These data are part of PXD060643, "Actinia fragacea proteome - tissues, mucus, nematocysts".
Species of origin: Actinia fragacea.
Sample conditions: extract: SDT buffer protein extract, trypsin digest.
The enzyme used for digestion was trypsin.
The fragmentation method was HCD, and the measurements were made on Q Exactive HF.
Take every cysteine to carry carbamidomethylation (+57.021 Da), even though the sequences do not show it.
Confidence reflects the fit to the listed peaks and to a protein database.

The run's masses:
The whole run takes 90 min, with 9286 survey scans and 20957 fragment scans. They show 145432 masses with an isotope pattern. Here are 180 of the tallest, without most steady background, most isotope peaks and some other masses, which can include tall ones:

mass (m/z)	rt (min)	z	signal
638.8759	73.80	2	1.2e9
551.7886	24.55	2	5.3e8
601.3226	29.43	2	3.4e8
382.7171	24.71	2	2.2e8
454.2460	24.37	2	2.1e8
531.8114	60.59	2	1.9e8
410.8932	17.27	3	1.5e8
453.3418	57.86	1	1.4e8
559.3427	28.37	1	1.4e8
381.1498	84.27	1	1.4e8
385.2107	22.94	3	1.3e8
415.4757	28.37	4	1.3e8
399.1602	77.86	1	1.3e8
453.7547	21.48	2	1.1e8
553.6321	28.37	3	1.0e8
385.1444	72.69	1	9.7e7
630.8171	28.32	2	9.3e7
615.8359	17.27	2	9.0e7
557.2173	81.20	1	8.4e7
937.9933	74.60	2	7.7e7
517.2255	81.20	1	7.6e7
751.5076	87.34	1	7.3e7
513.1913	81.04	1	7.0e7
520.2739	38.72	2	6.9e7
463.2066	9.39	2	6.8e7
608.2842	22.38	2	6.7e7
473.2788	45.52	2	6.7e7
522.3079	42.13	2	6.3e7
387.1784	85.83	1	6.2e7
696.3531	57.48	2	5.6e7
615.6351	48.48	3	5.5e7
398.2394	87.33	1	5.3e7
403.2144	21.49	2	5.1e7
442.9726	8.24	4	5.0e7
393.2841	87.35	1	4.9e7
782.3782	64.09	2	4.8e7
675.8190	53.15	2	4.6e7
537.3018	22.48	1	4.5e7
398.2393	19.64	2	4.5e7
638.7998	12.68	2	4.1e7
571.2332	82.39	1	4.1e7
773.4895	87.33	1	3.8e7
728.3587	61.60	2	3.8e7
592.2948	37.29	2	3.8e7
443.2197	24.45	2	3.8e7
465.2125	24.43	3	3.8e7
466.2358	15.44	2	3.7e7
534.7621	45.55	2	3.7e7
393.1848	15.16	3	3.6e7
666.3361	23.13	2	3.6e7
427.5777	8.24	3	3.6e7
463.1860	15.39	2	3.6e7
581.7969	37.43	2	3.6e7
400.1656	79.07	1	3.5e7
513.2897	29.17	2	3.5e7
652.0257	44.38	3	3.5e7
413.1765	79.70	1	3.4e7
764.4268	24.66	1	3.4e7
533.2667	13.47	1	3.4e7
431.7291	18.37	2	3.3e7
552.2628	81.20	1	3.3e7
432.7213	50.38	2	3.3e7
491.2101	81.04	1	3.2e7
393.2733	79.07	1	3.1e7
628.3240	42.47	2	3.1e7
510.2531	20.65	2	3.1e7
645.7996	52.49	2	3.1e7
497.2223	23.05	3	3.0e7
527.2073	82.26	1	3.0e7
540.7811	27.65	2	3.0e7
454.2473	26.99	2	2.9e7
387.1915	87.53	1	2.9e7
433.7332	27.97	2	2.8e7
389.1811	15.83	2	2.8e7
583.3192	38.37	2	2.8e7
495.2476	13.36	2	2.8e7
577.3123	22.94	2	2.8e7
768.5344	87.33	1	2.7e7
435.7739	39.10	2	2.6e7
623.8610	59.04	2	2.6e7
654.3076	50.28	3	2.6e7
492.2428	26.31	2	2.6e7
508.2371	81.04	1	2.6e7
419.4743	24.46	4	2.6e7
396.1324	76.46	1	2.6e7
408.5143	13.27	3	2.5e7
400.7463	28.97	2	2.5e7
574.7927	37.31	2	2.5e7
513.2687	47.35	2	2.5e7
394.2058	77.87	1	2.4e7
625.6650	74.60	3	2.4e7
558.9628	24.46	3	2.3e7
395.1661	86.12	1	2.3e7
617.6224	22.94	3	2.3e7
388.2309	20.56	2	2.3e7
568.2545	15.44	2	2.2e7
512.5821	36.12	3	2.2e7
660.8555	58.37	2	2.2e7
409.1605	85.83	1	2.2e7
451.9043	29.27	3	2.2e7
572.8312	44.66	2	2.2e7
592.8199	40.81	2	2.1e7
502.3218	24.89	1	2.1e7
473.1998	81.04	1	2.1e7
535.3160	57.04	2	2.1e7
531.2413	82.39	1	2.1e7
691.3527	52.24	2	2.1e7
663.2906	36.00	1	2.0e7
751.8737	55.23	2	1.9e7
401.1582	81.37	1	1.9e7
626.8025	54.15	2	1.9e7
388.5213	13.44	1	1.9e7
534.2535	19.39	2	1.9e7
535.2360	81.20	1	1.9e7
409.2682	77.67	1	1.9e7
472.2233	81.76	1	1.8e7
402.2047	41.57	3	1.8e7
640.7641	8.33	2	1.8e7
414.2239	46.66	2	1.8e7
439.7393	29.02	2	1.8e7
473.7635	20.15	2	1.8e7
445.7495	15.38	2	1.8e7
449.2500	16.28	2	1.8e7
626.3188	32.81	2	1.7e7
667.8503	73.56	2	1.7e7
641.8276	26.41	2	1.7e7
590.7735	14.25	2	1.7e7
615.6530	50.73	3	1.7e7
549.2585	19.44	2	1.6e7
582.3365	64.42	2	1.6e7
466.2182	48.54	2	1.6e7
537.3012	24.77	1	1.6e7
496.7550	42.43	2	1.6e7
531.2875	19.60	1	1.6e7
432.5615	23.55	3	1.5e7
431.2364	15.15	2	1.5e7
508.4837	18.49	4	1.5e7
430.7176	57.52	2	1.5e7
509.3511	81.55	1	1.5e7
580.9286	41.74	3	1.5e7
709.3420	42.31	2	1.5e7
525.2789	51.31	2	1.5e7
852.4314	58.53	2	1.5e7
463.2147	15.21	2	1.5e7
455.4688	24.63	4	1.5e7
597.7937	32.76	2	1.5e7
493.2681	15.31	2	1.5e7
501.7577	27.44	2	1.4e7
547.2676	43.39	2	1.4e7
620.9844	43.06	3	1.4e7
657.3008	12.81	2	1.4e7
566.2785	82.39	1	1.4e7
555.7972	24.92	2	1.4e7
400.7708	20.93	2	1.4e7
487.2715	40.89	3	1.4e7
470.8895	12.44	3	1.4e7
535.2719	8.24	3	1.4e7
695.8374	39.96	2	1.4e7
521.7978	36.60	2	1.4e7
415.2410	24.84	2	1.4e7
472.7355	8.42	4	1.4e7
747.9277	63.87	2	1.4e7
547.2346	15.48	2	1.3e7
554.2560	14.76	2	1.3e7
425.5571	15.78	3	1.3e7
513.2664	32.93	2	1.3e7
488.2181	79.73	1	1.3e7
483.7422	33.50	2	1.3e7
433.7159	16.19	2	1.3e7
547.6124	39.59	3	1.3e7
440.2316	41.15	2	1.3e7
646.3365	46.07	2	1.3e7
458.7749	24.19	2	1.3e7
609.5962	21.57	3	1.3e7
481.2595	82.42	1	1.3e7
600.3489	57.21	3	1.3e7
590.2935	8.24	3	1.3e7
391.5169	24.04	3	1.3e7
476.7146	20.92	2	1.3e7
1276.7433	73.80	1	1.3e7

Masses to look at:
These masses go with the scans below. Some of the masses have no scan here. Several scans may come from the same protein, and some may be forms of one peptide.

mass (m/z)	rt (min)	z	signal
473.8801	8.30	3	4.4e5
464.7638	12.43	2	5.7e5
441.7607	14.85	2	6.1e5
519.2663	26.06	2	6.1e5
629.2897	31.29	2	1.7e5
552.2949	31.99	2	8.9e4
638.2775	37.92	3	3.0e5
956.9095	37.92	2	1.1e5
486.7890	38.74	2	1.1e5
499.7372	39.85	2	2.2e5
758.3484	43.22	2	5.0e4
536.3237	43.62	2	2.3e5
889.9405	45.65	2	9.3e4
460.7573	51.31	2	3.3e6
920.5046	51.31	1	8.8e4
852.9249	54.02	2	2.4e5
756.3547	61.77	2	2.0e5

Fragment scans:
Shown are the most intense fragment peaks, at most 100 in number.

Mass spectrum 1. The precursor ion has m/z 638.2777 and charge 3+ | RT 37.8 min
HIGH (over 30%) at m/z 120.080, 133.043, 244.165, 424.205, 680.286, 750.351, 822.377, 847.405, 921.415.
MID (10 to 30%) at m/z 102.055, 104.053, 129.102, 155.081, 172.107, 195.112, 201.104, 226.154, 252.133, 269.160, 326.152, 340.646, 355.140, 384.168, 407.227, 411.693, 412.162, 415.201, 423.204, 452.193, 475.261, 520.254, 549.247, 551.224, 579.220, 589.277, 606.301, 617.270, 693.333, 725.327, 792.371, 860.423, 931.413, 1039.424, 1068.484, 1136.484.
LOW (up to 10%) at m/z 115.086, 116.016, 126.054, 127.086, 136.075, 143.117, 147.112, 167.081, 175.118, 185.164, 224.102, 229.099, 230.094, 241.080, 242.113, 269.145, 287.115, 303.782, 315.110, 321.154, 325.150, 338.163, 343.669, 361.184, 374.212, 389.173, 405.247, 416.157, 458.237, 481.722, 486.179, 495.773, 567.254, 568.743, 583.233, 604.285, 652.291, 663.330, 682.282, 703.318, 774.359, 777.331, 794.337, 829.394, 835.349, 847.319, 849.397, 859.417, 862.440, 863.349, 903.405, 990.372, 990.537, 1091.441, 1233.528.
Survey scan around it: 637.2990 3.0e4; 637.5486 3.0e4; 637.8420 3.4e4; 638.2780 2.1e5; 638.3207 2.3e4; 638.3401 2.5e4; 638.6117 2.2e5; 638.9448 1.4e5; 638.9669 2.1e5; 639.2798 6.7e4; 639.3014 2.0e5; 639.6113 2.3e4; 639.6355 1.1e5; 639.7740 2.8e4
Annotated peaks: 147.112 [y1 +K]; 244.165 [y2 +P]; 407.227 [y3 +Y]; 567.254 [y4 +C]; 725.327 [y6 +SA]; 822.377 [y7 +P]; 411.693 [y7 2+]; 1039.424 [y9 +GC]; 1136.484 [y10 +P]; 568.743 [y10 2+]; 1233.528 [y11 +P]; 617.270 [y11 2+]; 794.337 [y14 2+ +PPC]; 229.099 [b2 +MP]; 326.152 [b3 +P]; 423.204 [b4 +P]; 520.254 [b5 +P]; 680.286 [b6 +C]; 777.331 [b7 +P]; 931.413 [b9 +PG]; 1091.441 [b10 +C]; 129.102 [y1-H2O]; 226.154 [y2-H2O]; 549.247 [y4-H2O]; 201.104 [a2]; 652.291 [a6]; 252.133 [internal PPG]; 315.110 [internal PGC]; 355.140 [internal PPC]; 412.162 [internal CPPG]; 416.157 [internal CPSA]; 452.193 [internal PPPC]; 579.220 [internal PSACY]; 104.053 [Imm-M]; 133.043 [Imm-C(cam)]; 136.075 [Imm-Y]
Ranked matches: {"MPPPPCPPGCPSACYPK": "high, 95%"}
From: Leucine-rich repeat extensin-like protein 3 (LOC116296498, A0A6P8I6N5, Actinia tenebrosa)
Probable co-eluting peptide: KYIEEEEFPGSMTAQR (3+, m/z 638.97): 175.118 [y1]; 374.212 [y3]; 405.247 [b3]; 475.261 [y4]; 606.301 [y5]; 663.330 [b5]; 693.333 [y6]; 750.351 [y7]; 792.371 [b6]; 847.405 [y8]; 921.415 [b7]; 1068.484 [b8]

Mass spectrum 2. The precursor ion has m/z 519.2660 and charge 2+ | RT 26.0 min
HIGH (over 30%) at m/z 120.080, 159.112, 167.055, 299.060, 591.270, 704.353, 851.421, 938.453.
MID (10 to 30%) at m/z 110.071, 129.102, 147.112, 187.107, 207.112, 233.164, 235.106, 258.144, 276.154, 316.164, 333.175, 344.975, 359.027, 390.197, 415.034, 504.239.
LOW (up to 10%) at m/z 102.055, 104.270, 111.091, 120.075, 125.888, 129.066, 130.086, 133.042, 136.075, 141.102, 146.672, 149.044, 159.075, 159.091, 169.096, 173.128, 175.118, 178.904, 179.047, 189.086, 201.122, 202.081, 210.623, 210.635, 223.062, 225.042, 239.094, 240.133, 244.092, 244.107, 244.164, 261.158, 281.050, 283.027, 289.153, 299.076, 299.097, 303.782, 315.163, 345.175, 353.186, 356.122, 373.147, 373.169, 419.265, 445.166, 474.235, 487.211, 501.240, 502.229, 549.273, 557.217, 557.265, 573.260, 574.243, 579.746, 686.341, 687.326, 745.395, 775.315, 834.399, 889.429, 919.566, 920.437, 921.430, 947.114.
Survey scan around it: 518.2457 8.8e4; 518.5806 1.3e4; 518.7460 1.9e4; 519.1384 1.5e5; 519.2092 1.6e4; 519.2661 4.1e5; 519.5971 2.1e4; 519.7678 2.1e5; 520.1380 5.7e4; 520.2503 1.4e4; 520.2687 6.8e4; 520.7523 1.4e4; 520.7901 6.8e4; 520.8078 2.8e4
Annotated peaks: 147.112 [y1 +K]; 276.154 [y2 +E]; 390.197 [y3 +N]; 504.239 [y4 +N]; 591.270 [y5 +S]; 704.353 [y6 +L]; 851.421 [y7 +F]; 938.453 [y8 +S]; 187.107 [b2 +VS]; 129.102 [y1-H2O]; 130.086 [y1-NH3]; 258.144 [y2-H2O]; 373.169 [y3-NH3]; 487.211 [y4-NH3]; 244.107 [y4-NH3 2+]; 573.260 [y5-H2O]; 574.243 [y5-NH3]; 686.341 [y6-H2O]; 687.326 [y6-NH3]; 834.399 [y7-NH3]; 920.437 [y8-H2O]; 921.430 [y8-NH3]; 169.096 [b2-H2O]; 316.164 [b3-H2O]; 159.112 [a2]; 173.128 [internal LS-CO]; 201.122 [internal LS]; 202.081 [internal SN]; 207.112 [internal SF-CO]; 233.164 [internal FL-CO]; 235.106 [internal SF]; 244.092 [internal NE]; 261.158 [internal FL]; 315.163 [internal LSN]; 445.166 [internal SNNE]; 102.055 [Imm-E]; 120.080 [Imm-F]
Ranked matches: {"VSFLSNNEK": "very high, 99%"}
From: Fascin (LOC116297236, A0A6P8I187, Actinia tenebrosa)

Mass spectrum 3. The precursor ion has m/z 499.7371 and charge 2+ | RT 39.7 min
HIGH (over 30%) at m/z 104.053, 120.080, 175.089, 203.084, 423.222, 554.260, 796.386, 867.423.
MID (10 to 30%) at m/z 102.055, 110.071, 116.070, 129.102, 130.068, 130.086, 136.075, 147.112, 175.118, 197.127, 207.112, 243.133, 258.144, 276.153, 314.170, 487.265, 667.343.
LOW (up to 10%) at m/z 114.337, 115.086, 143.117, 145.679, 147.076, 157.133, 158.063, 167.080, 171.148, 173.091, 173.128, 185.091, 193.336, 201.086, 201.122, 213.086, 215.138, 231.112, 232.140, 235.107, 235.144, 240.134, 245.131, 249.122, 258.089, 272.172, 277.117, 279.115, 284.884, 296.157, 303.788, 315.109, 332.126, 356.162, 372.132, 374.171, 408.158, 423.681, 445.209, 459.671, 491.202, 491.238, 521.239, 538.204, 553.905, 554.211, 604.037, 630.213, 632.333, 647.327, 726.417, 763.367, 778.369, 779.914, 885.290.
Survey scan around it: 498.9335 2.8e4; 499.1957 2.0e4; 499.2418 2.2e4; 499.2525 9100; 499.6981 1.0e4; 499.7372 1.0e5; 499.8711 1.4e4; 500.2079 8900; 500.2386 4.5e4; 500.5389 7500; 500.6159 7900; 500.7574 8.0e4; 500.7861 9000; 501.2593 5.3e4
Annotated peaks: 147.112 [y1 +K]; 276.153 [y2 +E]; 423.222 [y3 +F]; 554.260 [y4 +M]; 667.343 [y5 +I]; 796.386 [y6 +E]; 867.423 [y7 +A]; 203.084 [b2 +MA]; 332.126 [b3 +E]; 445.209 [b4 +I]; 129.102 [y1-H2O]; 130.086 [y1-NH3]; 258.144 [y2-H2O]; 778.369 [y6-H2O]; 175.089 [a2]; 173.091 [internal AE-CO]; 201.086 [internal AE]; 215.138 [internal EI-CO]; 243.133 [internal EI]; 245.131 [internal IM]; 249.122 [internal FE-CO]; 277.117 [internal FE]; 279.115 [internal MF]; 296.157 [internal AEI-H2O]; 314.170 [internal AEI]; 356.162 [internal EIM-H2O]; 374.171 [internal EIM]; 408.158 [internal MFE]; 521.239 [internal EIMF]; 102.055 [Imm-E]; 104.053 [Imm-M]; 120.080 [Imm-F]
Ranked matches: {"MAEIMFEK": "very high, 99%"}
From: Actin-like (LOC116303049, A0A6P8IPH7, Actinia tenebrosa)

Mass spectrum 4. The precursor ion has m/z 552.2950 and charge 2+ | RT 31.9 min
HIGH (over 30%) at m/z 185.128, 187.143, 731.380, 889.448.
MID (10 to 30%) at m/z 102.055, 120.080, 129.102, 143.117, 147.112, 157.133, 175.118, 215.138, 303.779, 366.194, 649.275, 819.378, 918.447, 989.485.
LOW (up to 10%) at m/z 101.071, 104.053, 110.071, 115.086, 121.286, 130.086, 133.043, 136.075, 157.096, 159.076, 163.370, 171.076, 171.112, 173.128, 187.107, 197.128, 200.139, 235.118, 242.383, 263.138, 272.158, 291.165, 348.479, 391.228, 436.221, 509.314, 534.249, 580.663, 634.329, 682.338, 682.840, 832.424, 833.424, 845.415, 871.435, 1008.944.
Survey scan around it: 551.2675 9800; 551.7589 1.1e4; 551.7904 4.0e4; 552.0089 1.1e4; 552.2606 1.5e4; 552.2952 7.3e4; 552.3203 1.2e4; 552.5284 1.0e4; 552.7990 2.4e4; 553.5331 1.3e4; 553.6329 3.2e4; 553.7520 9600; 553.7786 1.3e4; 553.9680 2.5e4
Annotated peaks: 175.118 [y1 +R]; 634.329 [y5]; 731.380 [y6 +P]; 366.194 [y6 2+]; 889.448 [y8 +GT]; 215.138 [b2 +TI]; 272.158 [b3 +G]; 832.424 [b8]; 871.435 [y8-H2O]; 436.221 [y8-H2O 2+]; 197.128 [b2-H2O]; 187.143 [a2]; 143.117 [internal IG-CO]; 159.076 [internal GT]; 171.112 [internal IG]; 101.071 [Imm-Q]; 120.080 [Imm-F]
Ranked matches: {"TIGTPSFQPR": "high, 90%"}
From: Neural cell adhesion molecule 2-like isoform X1 (LOC116303033, A0A6P8IN98, Actinia tenebrosa)

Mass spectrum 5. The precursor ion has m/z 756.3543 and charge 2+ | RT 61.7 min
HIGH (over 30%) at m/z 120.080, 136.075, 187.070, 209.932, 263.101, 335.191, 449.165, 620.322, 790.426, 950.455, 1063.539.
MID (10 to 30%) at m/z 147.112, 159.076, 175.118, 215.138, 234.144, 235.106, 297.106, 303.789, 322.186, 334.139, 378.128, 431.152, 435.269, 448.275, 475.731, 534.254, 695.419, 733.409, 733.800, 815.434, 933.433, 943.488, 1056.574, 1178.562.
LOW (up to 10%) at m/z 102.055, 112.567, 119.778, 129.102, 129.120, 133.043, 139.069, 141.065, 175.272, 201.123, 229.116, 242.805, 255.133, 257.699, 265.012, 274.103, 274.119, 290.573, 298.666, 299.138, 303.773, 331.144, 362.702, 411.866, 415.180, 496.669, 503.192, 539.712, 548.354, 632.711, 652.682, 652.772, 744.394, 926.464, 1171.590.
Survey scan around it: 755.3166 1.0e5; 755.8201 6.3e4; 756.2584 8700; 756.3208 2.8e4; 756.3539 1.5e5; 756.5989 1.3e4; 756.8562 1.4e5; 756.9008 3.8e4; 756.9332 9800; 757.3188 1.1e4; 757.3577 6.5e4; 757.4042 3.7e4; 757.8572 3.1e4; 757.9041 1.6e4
Annotated peaks: 147.112 [y1 +K]; 234.144 [y2 +S]; 335.191 [y3 +T]; 448.275 [y4 +I]; 620.322 [y6 +GD]; 733.409 [y7 +L]; 790.426 [y8 +G]; 950.455 [y9 +C]; 475.731 [y9 2+]; 1063.539 [y10 +L]; 1178.562 [y11 +D]; 187.070 [b2 +AD]; 334.139 [b3 +F]; 449.165 [b4 +D]; 129.102 [y1-H2O]; 933.433 [y9-NH3]; 431.152 [b4-H2O]; 159.076 [a2]; 201.123 [internal DL-CO]; 215.138 [internal IT]; 229.116 [internal DL]; 235.106 [internal DF-CO]; 263.101 [internal DF]; 274.119 [internal LC]; 331.144 [internal LCG]; 378.128 [internal DFD]; 120.080 [Imm-F]; 133.043 [Imm-C(cam)]
Ranked matches: {"ADFDLCGLGDITSK": "very high, 99%"}
From: Uncharacterized protein LOC116308701 (LOC116308701, A0A6P8J5P9, Actinia tenebrosa)

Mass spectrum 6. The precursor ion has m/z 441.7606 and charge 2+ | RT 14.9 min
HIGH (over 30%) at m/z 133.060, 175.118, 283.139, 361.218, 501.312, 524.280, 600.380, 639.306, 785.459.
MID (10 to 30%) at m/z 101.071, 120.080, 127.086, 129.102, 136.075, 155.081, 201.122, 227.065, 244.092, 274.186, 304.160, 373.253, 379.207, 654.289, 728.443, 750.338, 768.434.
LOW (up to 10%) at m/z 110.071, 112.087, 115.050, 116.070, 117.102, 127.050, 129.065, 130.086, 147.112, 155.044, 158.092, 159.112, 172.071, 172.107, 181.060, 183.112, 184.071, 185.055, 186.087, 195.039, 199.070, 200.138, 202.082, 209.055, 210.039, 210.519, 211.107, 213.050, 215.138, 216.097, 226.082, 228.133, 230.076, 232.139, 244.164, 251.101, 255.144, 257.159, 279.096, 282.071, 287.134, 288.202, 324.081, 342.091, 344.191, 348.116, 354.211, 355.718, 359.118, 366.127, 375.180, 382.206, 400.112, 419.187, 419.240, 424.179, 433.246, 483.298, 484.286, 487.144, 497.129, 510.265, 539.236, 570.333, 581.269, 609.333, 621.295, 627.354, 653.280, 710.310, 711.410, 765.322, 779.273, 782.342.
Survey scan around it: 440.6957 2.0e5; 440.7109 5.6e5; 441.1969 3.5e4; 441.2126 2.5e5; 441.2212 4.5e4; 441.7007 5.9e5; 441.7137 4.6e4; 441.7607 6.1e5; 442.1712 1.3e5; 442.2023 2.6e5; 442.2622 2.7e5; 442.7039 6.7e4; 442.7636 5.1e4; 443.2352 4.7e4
Annotated peaks: 175.118 [y1 +R]; 274.186 [y2 +V]; 373.253 [y3 +V]; 501.312 [y4 +Q]; 600.380 [y5 +V]; 728.443 [y6 +Q]; 785.459 [y7 +G]; 155.081 [b2 +PG]; 283.139 [b3 +Q]; 382.206 [b4 +V]; 510.265 [b5 +Q]; 609.333 [b6 +V]; 158.092 [y1-NH3]; 257.159 [y2-NH3]; 483.298 [y4-H2O]; 484.286 [y4-NH3]; 711.410 [y6-NH3]; 768.434 [y7-NH3]; 127.086 [a2]; 255.144 [a3]; 354.211 [a4]; 433.246 [parent-NH3 2+]; 101.071 [Imm-Q]; 112.087 [Imm-R-NH3]
Ranked matches: {"PGQVQVVR": "very high, 99%"}
From: Osteoclast-stimulating factor 1 (LOC116295876, A0A6P8I444, Actinia tenebrosa)

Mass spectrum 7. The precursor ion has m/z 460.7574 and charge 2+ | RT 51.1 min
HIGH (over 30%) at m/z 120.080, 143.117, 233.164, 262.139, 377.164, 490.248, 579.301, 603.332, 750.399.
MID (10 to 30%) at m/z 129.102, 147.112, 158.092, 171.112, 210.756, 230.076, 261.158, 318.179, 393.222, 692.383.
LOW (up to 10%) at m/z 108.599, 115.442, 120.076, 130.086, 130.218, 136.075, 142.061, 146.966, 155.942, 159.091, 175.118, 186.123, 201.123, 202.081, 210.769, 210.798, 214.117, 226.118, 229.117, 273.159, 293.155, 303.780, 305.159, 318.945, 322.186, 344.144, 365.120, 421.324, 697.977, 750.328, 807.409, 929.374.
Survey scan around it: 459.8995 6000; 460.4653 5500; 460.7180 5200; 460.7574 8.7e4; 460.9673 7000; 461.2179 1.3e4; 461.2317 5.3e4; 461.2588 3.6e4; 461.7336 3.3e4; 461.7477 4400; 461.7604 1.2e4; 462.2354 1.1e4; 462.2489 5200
Annotated peaks: 147.112 [y1 +K]; 262.139 [y2 +D]; 377.164 [y3 +D]; 490.248 [y4 +I]; 603.332 [y5 +I]; 750.399 [y6 +F]; 171.112 [b2 +GL]; 318.179 [b3 +F]; 129.102 [y1-H2O]; 130.086 [y1-NH3]; 143.117 [a2]; 201.123 [internal ID-CO]; 229.117 [internal ID]; 233.164 [internal LF-CO]; 261.158 [internal LF]; 344.144 [internal IDD]; 120.080 [Imm-F]
Ranked matches: {"GLFIIDDK": "high, 90%"}

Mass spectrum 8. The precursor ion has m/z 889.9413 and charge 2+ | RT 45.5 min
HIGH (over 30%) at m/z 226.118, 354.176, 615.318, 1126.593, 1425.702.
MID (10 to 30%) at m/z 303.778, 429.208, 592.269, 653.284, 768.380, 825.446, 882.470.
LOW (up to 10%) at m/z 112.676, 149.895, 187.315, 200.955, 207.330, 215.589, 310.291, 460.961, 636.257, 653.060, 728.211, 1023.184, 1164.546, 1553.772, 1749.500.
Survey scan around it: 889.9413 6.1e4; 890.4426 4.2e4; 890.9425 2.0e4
Annotated peaks: 615.318 [y6]; 825.446 [y8 +PI]; 882.470 [y9 +G]; 1126.593 [y11 +PF]; 1425.702 [y14 +PSD]; 1553.772 [y15 +Q]; 226.118 [b2 +PQ]; 354.176 [b3 +Q]; 653.284 [b6 +PSD]; 1164.546 [b11]; 768.380 [y15-H2O 2+]; 636.257 [b6-NH3]
Ranked matches: {"PQQPSDPFGPIPGSQAR": "high, 90%"}
From: Phosphatidylinositol-binding clathrin assembly protein LAP-like (LOC116291322, A0A6P8HNZ9, Actinia tenebrosa)

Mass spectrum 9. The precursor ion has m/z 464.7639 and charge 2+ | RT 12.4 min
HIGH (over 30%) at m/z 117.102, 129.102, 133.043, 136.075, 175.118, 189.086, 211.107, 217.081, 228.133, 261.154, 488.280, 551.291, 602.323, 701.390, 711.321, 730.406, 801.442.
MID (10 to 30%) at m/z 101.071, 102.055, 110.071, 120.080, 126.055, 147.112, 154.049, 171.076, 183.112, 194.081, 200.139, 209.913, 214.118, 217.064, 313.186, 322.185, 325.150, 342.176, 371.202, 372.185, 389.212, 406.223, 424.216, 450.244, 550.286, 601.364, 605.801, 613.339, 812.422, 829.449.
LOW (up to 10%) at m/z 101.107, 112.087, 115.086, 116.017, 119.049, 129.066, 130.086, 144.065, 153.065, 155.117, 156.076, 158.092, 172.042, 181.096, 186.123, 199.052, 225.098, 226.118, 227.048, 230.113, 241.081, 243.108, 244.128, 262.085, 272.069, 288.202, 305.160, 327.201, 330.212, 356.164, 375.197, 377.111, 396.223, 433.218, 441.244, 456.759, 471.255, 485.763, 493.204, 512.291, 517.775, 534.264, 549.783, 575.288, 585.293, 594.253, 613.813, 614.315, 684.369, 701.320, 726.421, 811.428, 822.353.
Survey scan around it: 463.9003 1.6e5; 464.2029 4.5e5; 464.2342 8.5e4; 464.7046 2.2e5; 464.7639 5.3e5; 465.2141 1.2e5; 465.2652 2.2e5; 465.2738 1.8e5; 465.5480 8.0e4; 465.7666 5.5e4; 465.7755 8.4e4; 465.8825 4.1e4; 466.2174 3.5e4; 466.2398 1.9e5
Annotated peaks: 147.112 [y1 +K]; 261.154 [y2 +N]; 389.212 [y3 +Q]; 488.280 [y4 +V]; 602.323 [y5 +N]; 701.390 [y6 +V]; 829.449 [y7 +Q]; 228.133 [b2 +VQ]; 327.201 [b3 +V]; 441.244 [b4 +N]; 129.102 [y1-H2O]; 130.086 [y1-NH3]; 244.128 [y2-NH3]; 371.202 [y3-H2O]; 372.185 [y3-NH3]; 471.255 [y4-NH3]; 585.293 [y5-NH3]; 684.369 [y6-NH3]; 812.422 [y7-NH3]; 211.107 [b2-NH3]; 424.216 [b4-NH3]; 200.139 [a2]; 313.186 [internal VNV]; 342.176 [internal QVN]; 101.071 [Imm-Q]; 101.107 [Imm-K]
Ranked matches: {"VQVNVQNK": "very high, 99%"}
From: Osteoclast-stimulating factor 1 (LOC116295876, A0A6P8I444, Actinia tenebrosa)

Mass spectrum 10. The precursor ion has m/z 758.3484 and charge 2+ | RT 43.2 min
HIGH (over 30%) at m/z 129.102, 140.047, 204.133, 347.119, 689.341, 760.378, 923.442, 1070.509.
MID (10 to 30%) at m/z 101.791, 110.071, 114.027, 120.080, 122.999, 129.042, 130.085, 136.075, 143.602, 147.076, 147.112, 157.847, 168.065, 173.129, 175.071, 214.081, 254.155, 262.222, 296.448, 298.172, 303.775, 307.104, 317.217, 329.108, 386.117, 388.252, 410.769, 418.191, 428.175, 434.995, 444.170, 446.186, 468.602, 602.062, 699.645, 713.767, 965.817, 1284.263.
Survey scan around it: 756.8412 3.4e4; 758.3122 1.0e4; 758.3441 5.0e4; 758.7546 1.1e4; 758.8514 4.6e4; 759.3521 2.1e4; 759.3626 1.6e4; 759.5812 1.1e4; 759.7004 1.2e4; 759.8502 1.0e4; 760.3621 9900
Annotated peaks: 147.112 [y1 +K]; 204.133 [y2 +G]; 317.217 [y3 +I]; 388.252 [y4 +A]; 689.341 [y7 +GDE]; 760.378 [y8 +A]; 923.442 [y9 +Y]; 1070.509 [y10 +F]; 175.071 [b2 +SS]; 347.119 [b4 +GD]; 446.186 [b5 +V]; 129.102 [y1-H2O]; 130.085 [y1-NH3]; 214.081 [b3-H2O]; 329.108 [b4-H2O]; 428.175 [b5-H2O]; 147.076 [a2]; 418.191 [a5]; 120.080 [Imm-F]; 136.075 [Imm-Y]
Ranked matches: {"SSGDVFYAGDEAIGK": "very high, 99%"}
From: Actin-like (LOC116303049, A0A6P8IPH7, Actinia tenebrosa)

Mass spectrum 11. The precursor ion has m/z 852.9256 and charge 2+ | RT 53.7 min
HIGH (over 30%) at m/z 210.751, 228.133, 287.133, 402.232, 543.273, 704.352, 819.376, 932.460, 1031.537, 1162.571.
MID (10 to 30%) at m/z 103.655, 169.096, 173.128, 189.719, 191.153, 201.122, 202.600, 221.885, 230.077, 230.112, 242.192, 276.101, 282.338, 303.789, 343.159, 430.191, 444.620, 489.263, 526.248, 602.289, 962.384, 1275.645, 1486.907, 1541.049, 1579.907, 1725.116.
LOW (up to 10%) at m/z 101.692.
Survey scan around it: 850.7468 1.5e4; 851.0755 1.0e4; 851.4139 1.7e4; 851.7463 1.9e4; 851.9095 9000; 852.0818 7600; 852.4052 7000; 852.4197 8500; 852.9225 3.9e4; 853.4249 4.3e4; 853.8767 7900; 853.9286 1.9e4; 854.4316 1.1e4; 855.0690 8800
Annotated peaks: 402.232 [y4]; 489.263 [y5 +S]; 704.352 [y8 +GGT]; 819.376 [y9 +N(+0.98)]; 932.460 [y10 +I]; 1031.537 [y11 +V]; 1162.571 [y12 +M]; 1275.645 [y13 +L]; 201.122 [b2 +SL]; 430.191 [b4 +DN]; 543.273 [b5 +L]; 526.248 [b5-NH3]; 173.128 [a2]; 169.096 [internal PA]; 228.133 [internal NL]; 230.077 [internal DN]; 343.159 [internal LDN]
Ranked matches: {"SLDNLMVIN(+0.98)GGTSPASK": "very high, 99%"}
From: Phosphatidylinositol-binding clathrin assembly protein LAP-like (LOC116291322, A0A6P8HNZ9, Actinia tenebrosa)

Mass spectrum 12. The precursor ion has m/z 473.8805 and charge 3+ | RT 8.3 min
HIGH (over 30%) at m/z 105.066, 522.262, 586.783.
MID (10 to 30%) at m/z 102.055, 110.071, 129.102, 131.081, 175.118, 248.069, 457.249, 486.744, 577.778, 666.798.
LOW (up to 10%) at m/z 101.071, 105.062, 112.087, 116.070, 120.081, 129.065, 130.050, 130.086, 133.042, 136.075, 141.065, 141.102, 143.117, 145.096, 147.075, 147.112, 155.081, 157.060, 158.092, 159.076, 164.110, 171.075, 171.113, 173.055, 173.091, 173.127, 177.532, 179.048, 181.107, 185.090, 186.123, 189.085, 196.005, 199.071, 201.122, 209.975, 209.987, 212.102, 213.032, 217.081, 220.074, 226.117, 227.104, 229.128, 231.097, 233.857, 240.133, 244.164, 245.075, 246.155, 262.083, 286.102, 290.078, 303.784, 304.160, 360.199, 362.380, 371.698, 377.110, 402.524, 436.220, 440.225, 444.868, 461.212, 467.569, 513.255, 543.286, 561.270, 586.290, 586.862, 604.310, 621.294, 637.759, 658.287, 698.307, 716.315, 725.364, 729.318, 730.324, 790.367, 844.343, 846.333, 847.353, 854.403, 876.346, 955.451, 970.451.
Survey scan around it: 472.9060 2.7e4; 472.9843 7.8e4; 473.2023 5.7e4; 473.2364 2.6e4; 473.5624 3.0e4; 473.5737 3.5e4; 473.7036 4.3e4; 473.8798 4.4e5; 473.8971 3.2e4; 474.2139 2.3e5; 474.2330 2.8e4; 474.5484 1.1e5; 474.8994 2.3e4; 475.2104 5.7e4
Annotated peaks: 175.118 [y1 +R]; 246.155 [y2 +A]; 360.199 [y3 +N]; 457.249 [y4 +P]; 229.128 [y4 2+]; 586.290 [y5 +E]; 371.698 [y6 2+ +R]; 436.220 [y7 2+ +E]; 486.744 [y8 2+ +T]; 522.262 [y9 2+ +A]; 586.783 [y10 2+ +E]; 666.798 [y11 2+ +C]; 444.868 [y11 3+]; 248.069 [b2 +SC]; 377.110 [b3 +E]; 158.092 [y1-NH3]; 440.225 [y4-NH3]; 725.364 [y6-NH3]; 854.403 [y7-NH3]; 955.451 [y8-NH3]; 513.255 [y9-H2O 2+]; 577.778 [y10-H2O 2+]; 658.287 [y11-NH3 2+]; 220.074 [a2]; 145.096 [internal AT-CO]; 155.081 [internal AT-H2O]; 173.091 [internal AT]; 212.102 [internal PN]; 231.097 [internal TE]; 262.083 [internal CE-CO]; 290.078 [internal CE]; 102.055 [Imm-E]; 112.087 [Imm-R-NH3]; 133.042 [Imm-C(cam)]
Ranked matches: {"SCEATEREPNAR": "very high, 99%"}
From: Fascin (LOC116297236, A0A6P8I187, Actinia tenebrosa)

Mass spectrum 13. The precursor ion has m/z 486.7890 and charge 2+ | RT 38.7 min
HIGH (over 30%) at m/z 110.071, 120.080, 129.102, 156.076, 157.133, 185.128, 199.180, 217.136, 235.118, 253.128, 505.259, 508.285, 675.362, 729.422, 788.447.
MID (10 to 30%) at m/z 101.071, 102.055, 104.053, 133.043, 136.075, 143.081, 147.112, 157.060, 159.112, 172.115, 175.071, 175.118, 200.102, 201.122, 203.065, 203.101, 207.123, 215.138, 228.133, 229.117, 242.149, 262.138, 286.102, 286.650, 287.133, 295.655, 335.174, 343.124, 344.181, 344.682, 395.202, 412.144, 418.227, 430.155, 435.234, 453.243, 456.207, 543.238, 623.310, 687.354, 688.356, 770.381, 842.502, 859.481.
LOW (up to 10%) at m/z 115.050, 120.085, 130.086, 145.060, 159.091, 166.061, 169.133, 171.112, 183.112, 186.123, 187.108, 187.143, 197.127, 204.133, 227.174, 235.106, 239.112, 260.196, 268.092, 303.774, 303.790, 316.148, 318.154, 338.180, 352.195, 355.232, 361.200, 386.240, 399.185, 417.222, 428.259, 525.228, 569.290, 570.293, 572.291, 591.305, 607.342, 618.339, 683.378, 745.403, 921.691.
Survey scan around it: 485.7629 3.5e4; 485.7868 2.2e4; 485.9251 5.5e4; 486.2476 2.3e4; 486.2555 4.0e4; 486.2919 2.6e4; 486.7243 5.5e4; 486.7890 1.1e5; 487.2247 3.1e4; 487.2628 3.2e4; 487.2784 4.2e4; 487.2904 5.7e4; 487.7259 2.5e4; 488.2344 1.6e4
Annotated peaks: 147.112 [y1 +K]; 262.138 [y2 +D]; 505.259 [y5 +GSV]; 618.339 [y6 +I]; 675.362 [y7 +G]; 788.447 [y8 +I]; 859.481 [y9 +A]; 185.128 [b2 +IA]; 355.232 [b4 +IG]; 129.102 [y1-H2O]; 130.086 [y1-NH3]; 344.181 [y3-NH3]; 157.133 [a2]
Ranked matches: {"IAIGIGSVDK": "very high, 99%"}
From: Collagen alpha-5(IV) chain-like (LOC116303504, A0A6P8IPW2, Actinia tenebrosa)

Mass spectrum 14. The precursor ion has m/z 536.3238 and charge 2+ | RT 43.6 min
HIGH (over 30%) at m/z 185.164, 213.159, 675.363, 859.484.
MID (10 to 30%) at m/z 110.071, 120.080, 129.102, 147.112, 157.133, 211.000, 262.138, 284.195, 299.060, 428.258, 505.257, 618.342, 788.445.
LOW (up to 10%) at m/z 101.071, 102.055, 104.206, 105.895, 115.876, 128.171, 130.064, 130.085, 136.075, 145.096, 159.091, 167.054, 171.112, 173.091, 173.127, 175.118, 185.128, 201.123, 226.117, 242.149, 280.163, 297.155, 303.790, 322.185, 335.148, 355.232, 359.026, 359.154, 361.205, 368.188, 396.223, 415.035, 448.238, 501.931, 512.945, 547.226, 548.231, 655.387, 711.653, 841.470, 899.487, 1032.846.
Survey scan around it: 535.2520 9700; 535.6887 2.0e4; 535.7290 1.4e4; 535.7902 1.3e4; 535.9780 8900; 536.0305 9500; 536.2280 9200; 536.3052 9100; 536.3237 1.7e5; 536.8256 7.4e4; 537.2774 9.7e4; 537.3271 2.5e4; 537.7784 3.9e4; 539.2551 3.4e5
Relative to scan 13, this peptide measures about 99.07 Da heavier. Shared peaks include that scan's y1, y2, y5, y6, y7, y8 and y9. Shifted by that mass: scan 13's b2 to 284.195 (b3 here).
Annotated peaks: 147.112 [y1 +K]; 262.138 [y2 +D]; 361.205 [y3 +V]; 448.238 [y4 +S]; 505.257 [y5 +G]; 618.342 [y6 +I]; 675.363 [y7 +G]; 788.445 [y8 +I]; 859.484 [y9 +A]; 213.159 [b2 +VI]; 284.195 [b3 +A]; 129.102 [y1-H2O]; 130.085 [y1-NH3]; 841.470 [y9-H2O]; 185.164 [a2]; 157.133 [internal IA-CO]; 171.112 [internal IG]; 185.128 [internal IA]; 242.149 [internal AIG]; 355.232 [internal IAIG]; 359.154 [internal GSVD]
Ranked matches: {"VIAIGIGSVDK": "very high, 99%"}
From: Collagen alpha-5(IV) chain-like (LOC116303504, A0A6P8IPW2, Actinia tenebrosa)

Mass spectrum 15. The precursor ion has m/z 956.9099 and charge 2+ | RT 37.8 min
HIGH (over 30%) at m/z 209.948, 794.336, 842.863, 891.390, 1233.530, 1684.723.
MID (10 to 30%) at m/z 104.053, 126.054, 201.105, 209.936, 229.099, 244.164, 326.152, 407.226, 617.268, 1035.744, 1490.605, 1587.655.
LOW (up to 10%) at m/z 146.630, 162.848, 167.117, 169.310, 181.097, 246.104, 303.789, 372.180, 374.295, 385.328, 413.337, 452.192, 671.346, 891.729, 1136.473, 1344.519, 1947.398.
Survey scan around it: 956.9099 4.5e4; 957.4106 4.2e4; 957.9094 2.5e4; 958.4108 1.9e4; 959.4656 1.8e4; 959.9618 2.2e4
The same neutral mass as scan 1, at another charge and at about the same time. The peaks in common include that scan's b2, b3, y2, y3, y10, y11, y11 2+ and y14 2+.
Annotated peaks: 244.164 [y2 +PK]; 407.226 [y3 +Y]; 1136.473 [y10]; 1233.530 [y11 +P]; 617.268 [y11 2+]; 1490.605 [y13 +PC]; 1587.655 [y14 +P]; 794.336 [y14 2+]; 1684.723 [y15 +P]; 842.863 [y15 2+]; 891.390 [y16 2+ +P]; 229.099 [b2 +MP]; 326.152 [b3 +P]; 201.105 [a2]; 452.192 [internal PPPC]; 104.053 [Imm-M]
Ranked matches: {"MPPPPCPPGCPSACYPK": "very high, 99%"}
From: Leucine-rich repeat extensin-like protein 3 (LOC116296498, A0A6P8I6N5, Actinia tenebrosa)

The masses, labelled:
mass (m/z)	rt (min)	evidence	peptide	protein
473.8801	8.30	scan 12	SCEATEREPNAR	Fascin (A0A6P8I187)
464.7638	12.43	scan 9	VQVNVQNK	Osteoclast-stimulating factor 1 (A0A6P8I444)
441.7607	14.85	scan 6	PGQVQVVR	Osteoclast-stimulating factor 1 (A0A6P8I444)
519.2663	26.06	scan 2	VSFLSNNEK	Fascin (A0A6P8I187)
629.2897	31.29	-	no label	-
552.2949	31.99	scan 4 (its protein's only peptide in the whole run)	TIGTPSFQPR	Neural cell adhesion molecule 2-like isoform X1 (A0A6P8IN98) (rests on one peptide)
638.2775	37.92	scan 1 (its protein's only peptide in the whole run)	MPPPPCPPGCPSACYPK	Leucine-rich repeat extensin-like protein 3 (A0A6P8I6N5) (rests on one peptide)
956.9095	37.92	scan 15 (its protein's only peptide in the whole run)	MPPPPCPPGCPSACYPK	Leucine-rich repeat extensin-like protein 3 (A0A6P8I6N5) (rests on one peptide)
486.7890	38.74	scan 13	IAIGIGSVDK	Collagen alpha-5(IV) chain-like (A0A6P8IPW2)
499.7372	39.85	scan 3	MAEIMFEK	Actin-like (A0A6P8IPH7)
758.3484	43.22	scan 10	SSGDVFYAGDEAIGK	Actin-like (A0A6P8IPH7)
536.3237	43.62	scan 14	VIAIGIGSVDK	Collagen alpha-5(IV) chain-like (A0A6P8IPW2)
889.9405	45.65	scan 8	PQQPSDPFGPIPGSQAR	Phosphatidylinositol-binding clathrin assembly protein LAP-like (A0A6P8HNZ9)
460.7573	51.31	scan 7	GLFIIDDK	-
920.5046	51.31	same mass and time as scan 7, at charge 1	GLFIIDDK	-
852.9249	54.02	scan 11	SLDNLMVIN(+0.98)GGTSPASK	Phosphatidylinositol-binding clathrin assembly protein LAP-like (A0A6P8HNZ9)
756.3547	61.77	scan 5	ADFDLCGLGDITSK	Uncharacterized protein LOC116308701 (A0A6P8J5P9)

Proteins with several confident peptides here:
- Scans 2 and 12: 2 peptides of Fascin (LOC116297236, A0A6P8I187, Actinia tenebrosa). These scans cover residues 70-81 and 290-298 of its 479 residues.
- Scans 3 and 10: 2 peptides of Actin-like (LOC116303049, A0A6P8IPH7, Actinia tenebrosa). These scans cover residues 36-50 and 106-113 of its 350 residues.
- Scans 6 and 9: 2 peptides of Osteoclast-stimulating factor 1 (LOC116295876, A0A6P8I444, Actinia tenebrosa). These scans cover residues 16-23 and 136-143 of its 212 residues.
- Scans 8 and 11: 2 peptides of Phosphatidylinositol-binding clathrin assembly protein LAP-like (LOC116291322, A0A6P8HNZ9, Actinia tenebrosa). These scans cover residues 523-539 and 625-641 of its 642 residues.
- Scans 13 and 14: 2 peptides of Collagen alpha-5(IV) chain-like (LOC116303504, A0A6P8IPW2, Actinia tenebrosa). These scans cover residues 1101-1111 of its 1977 residues.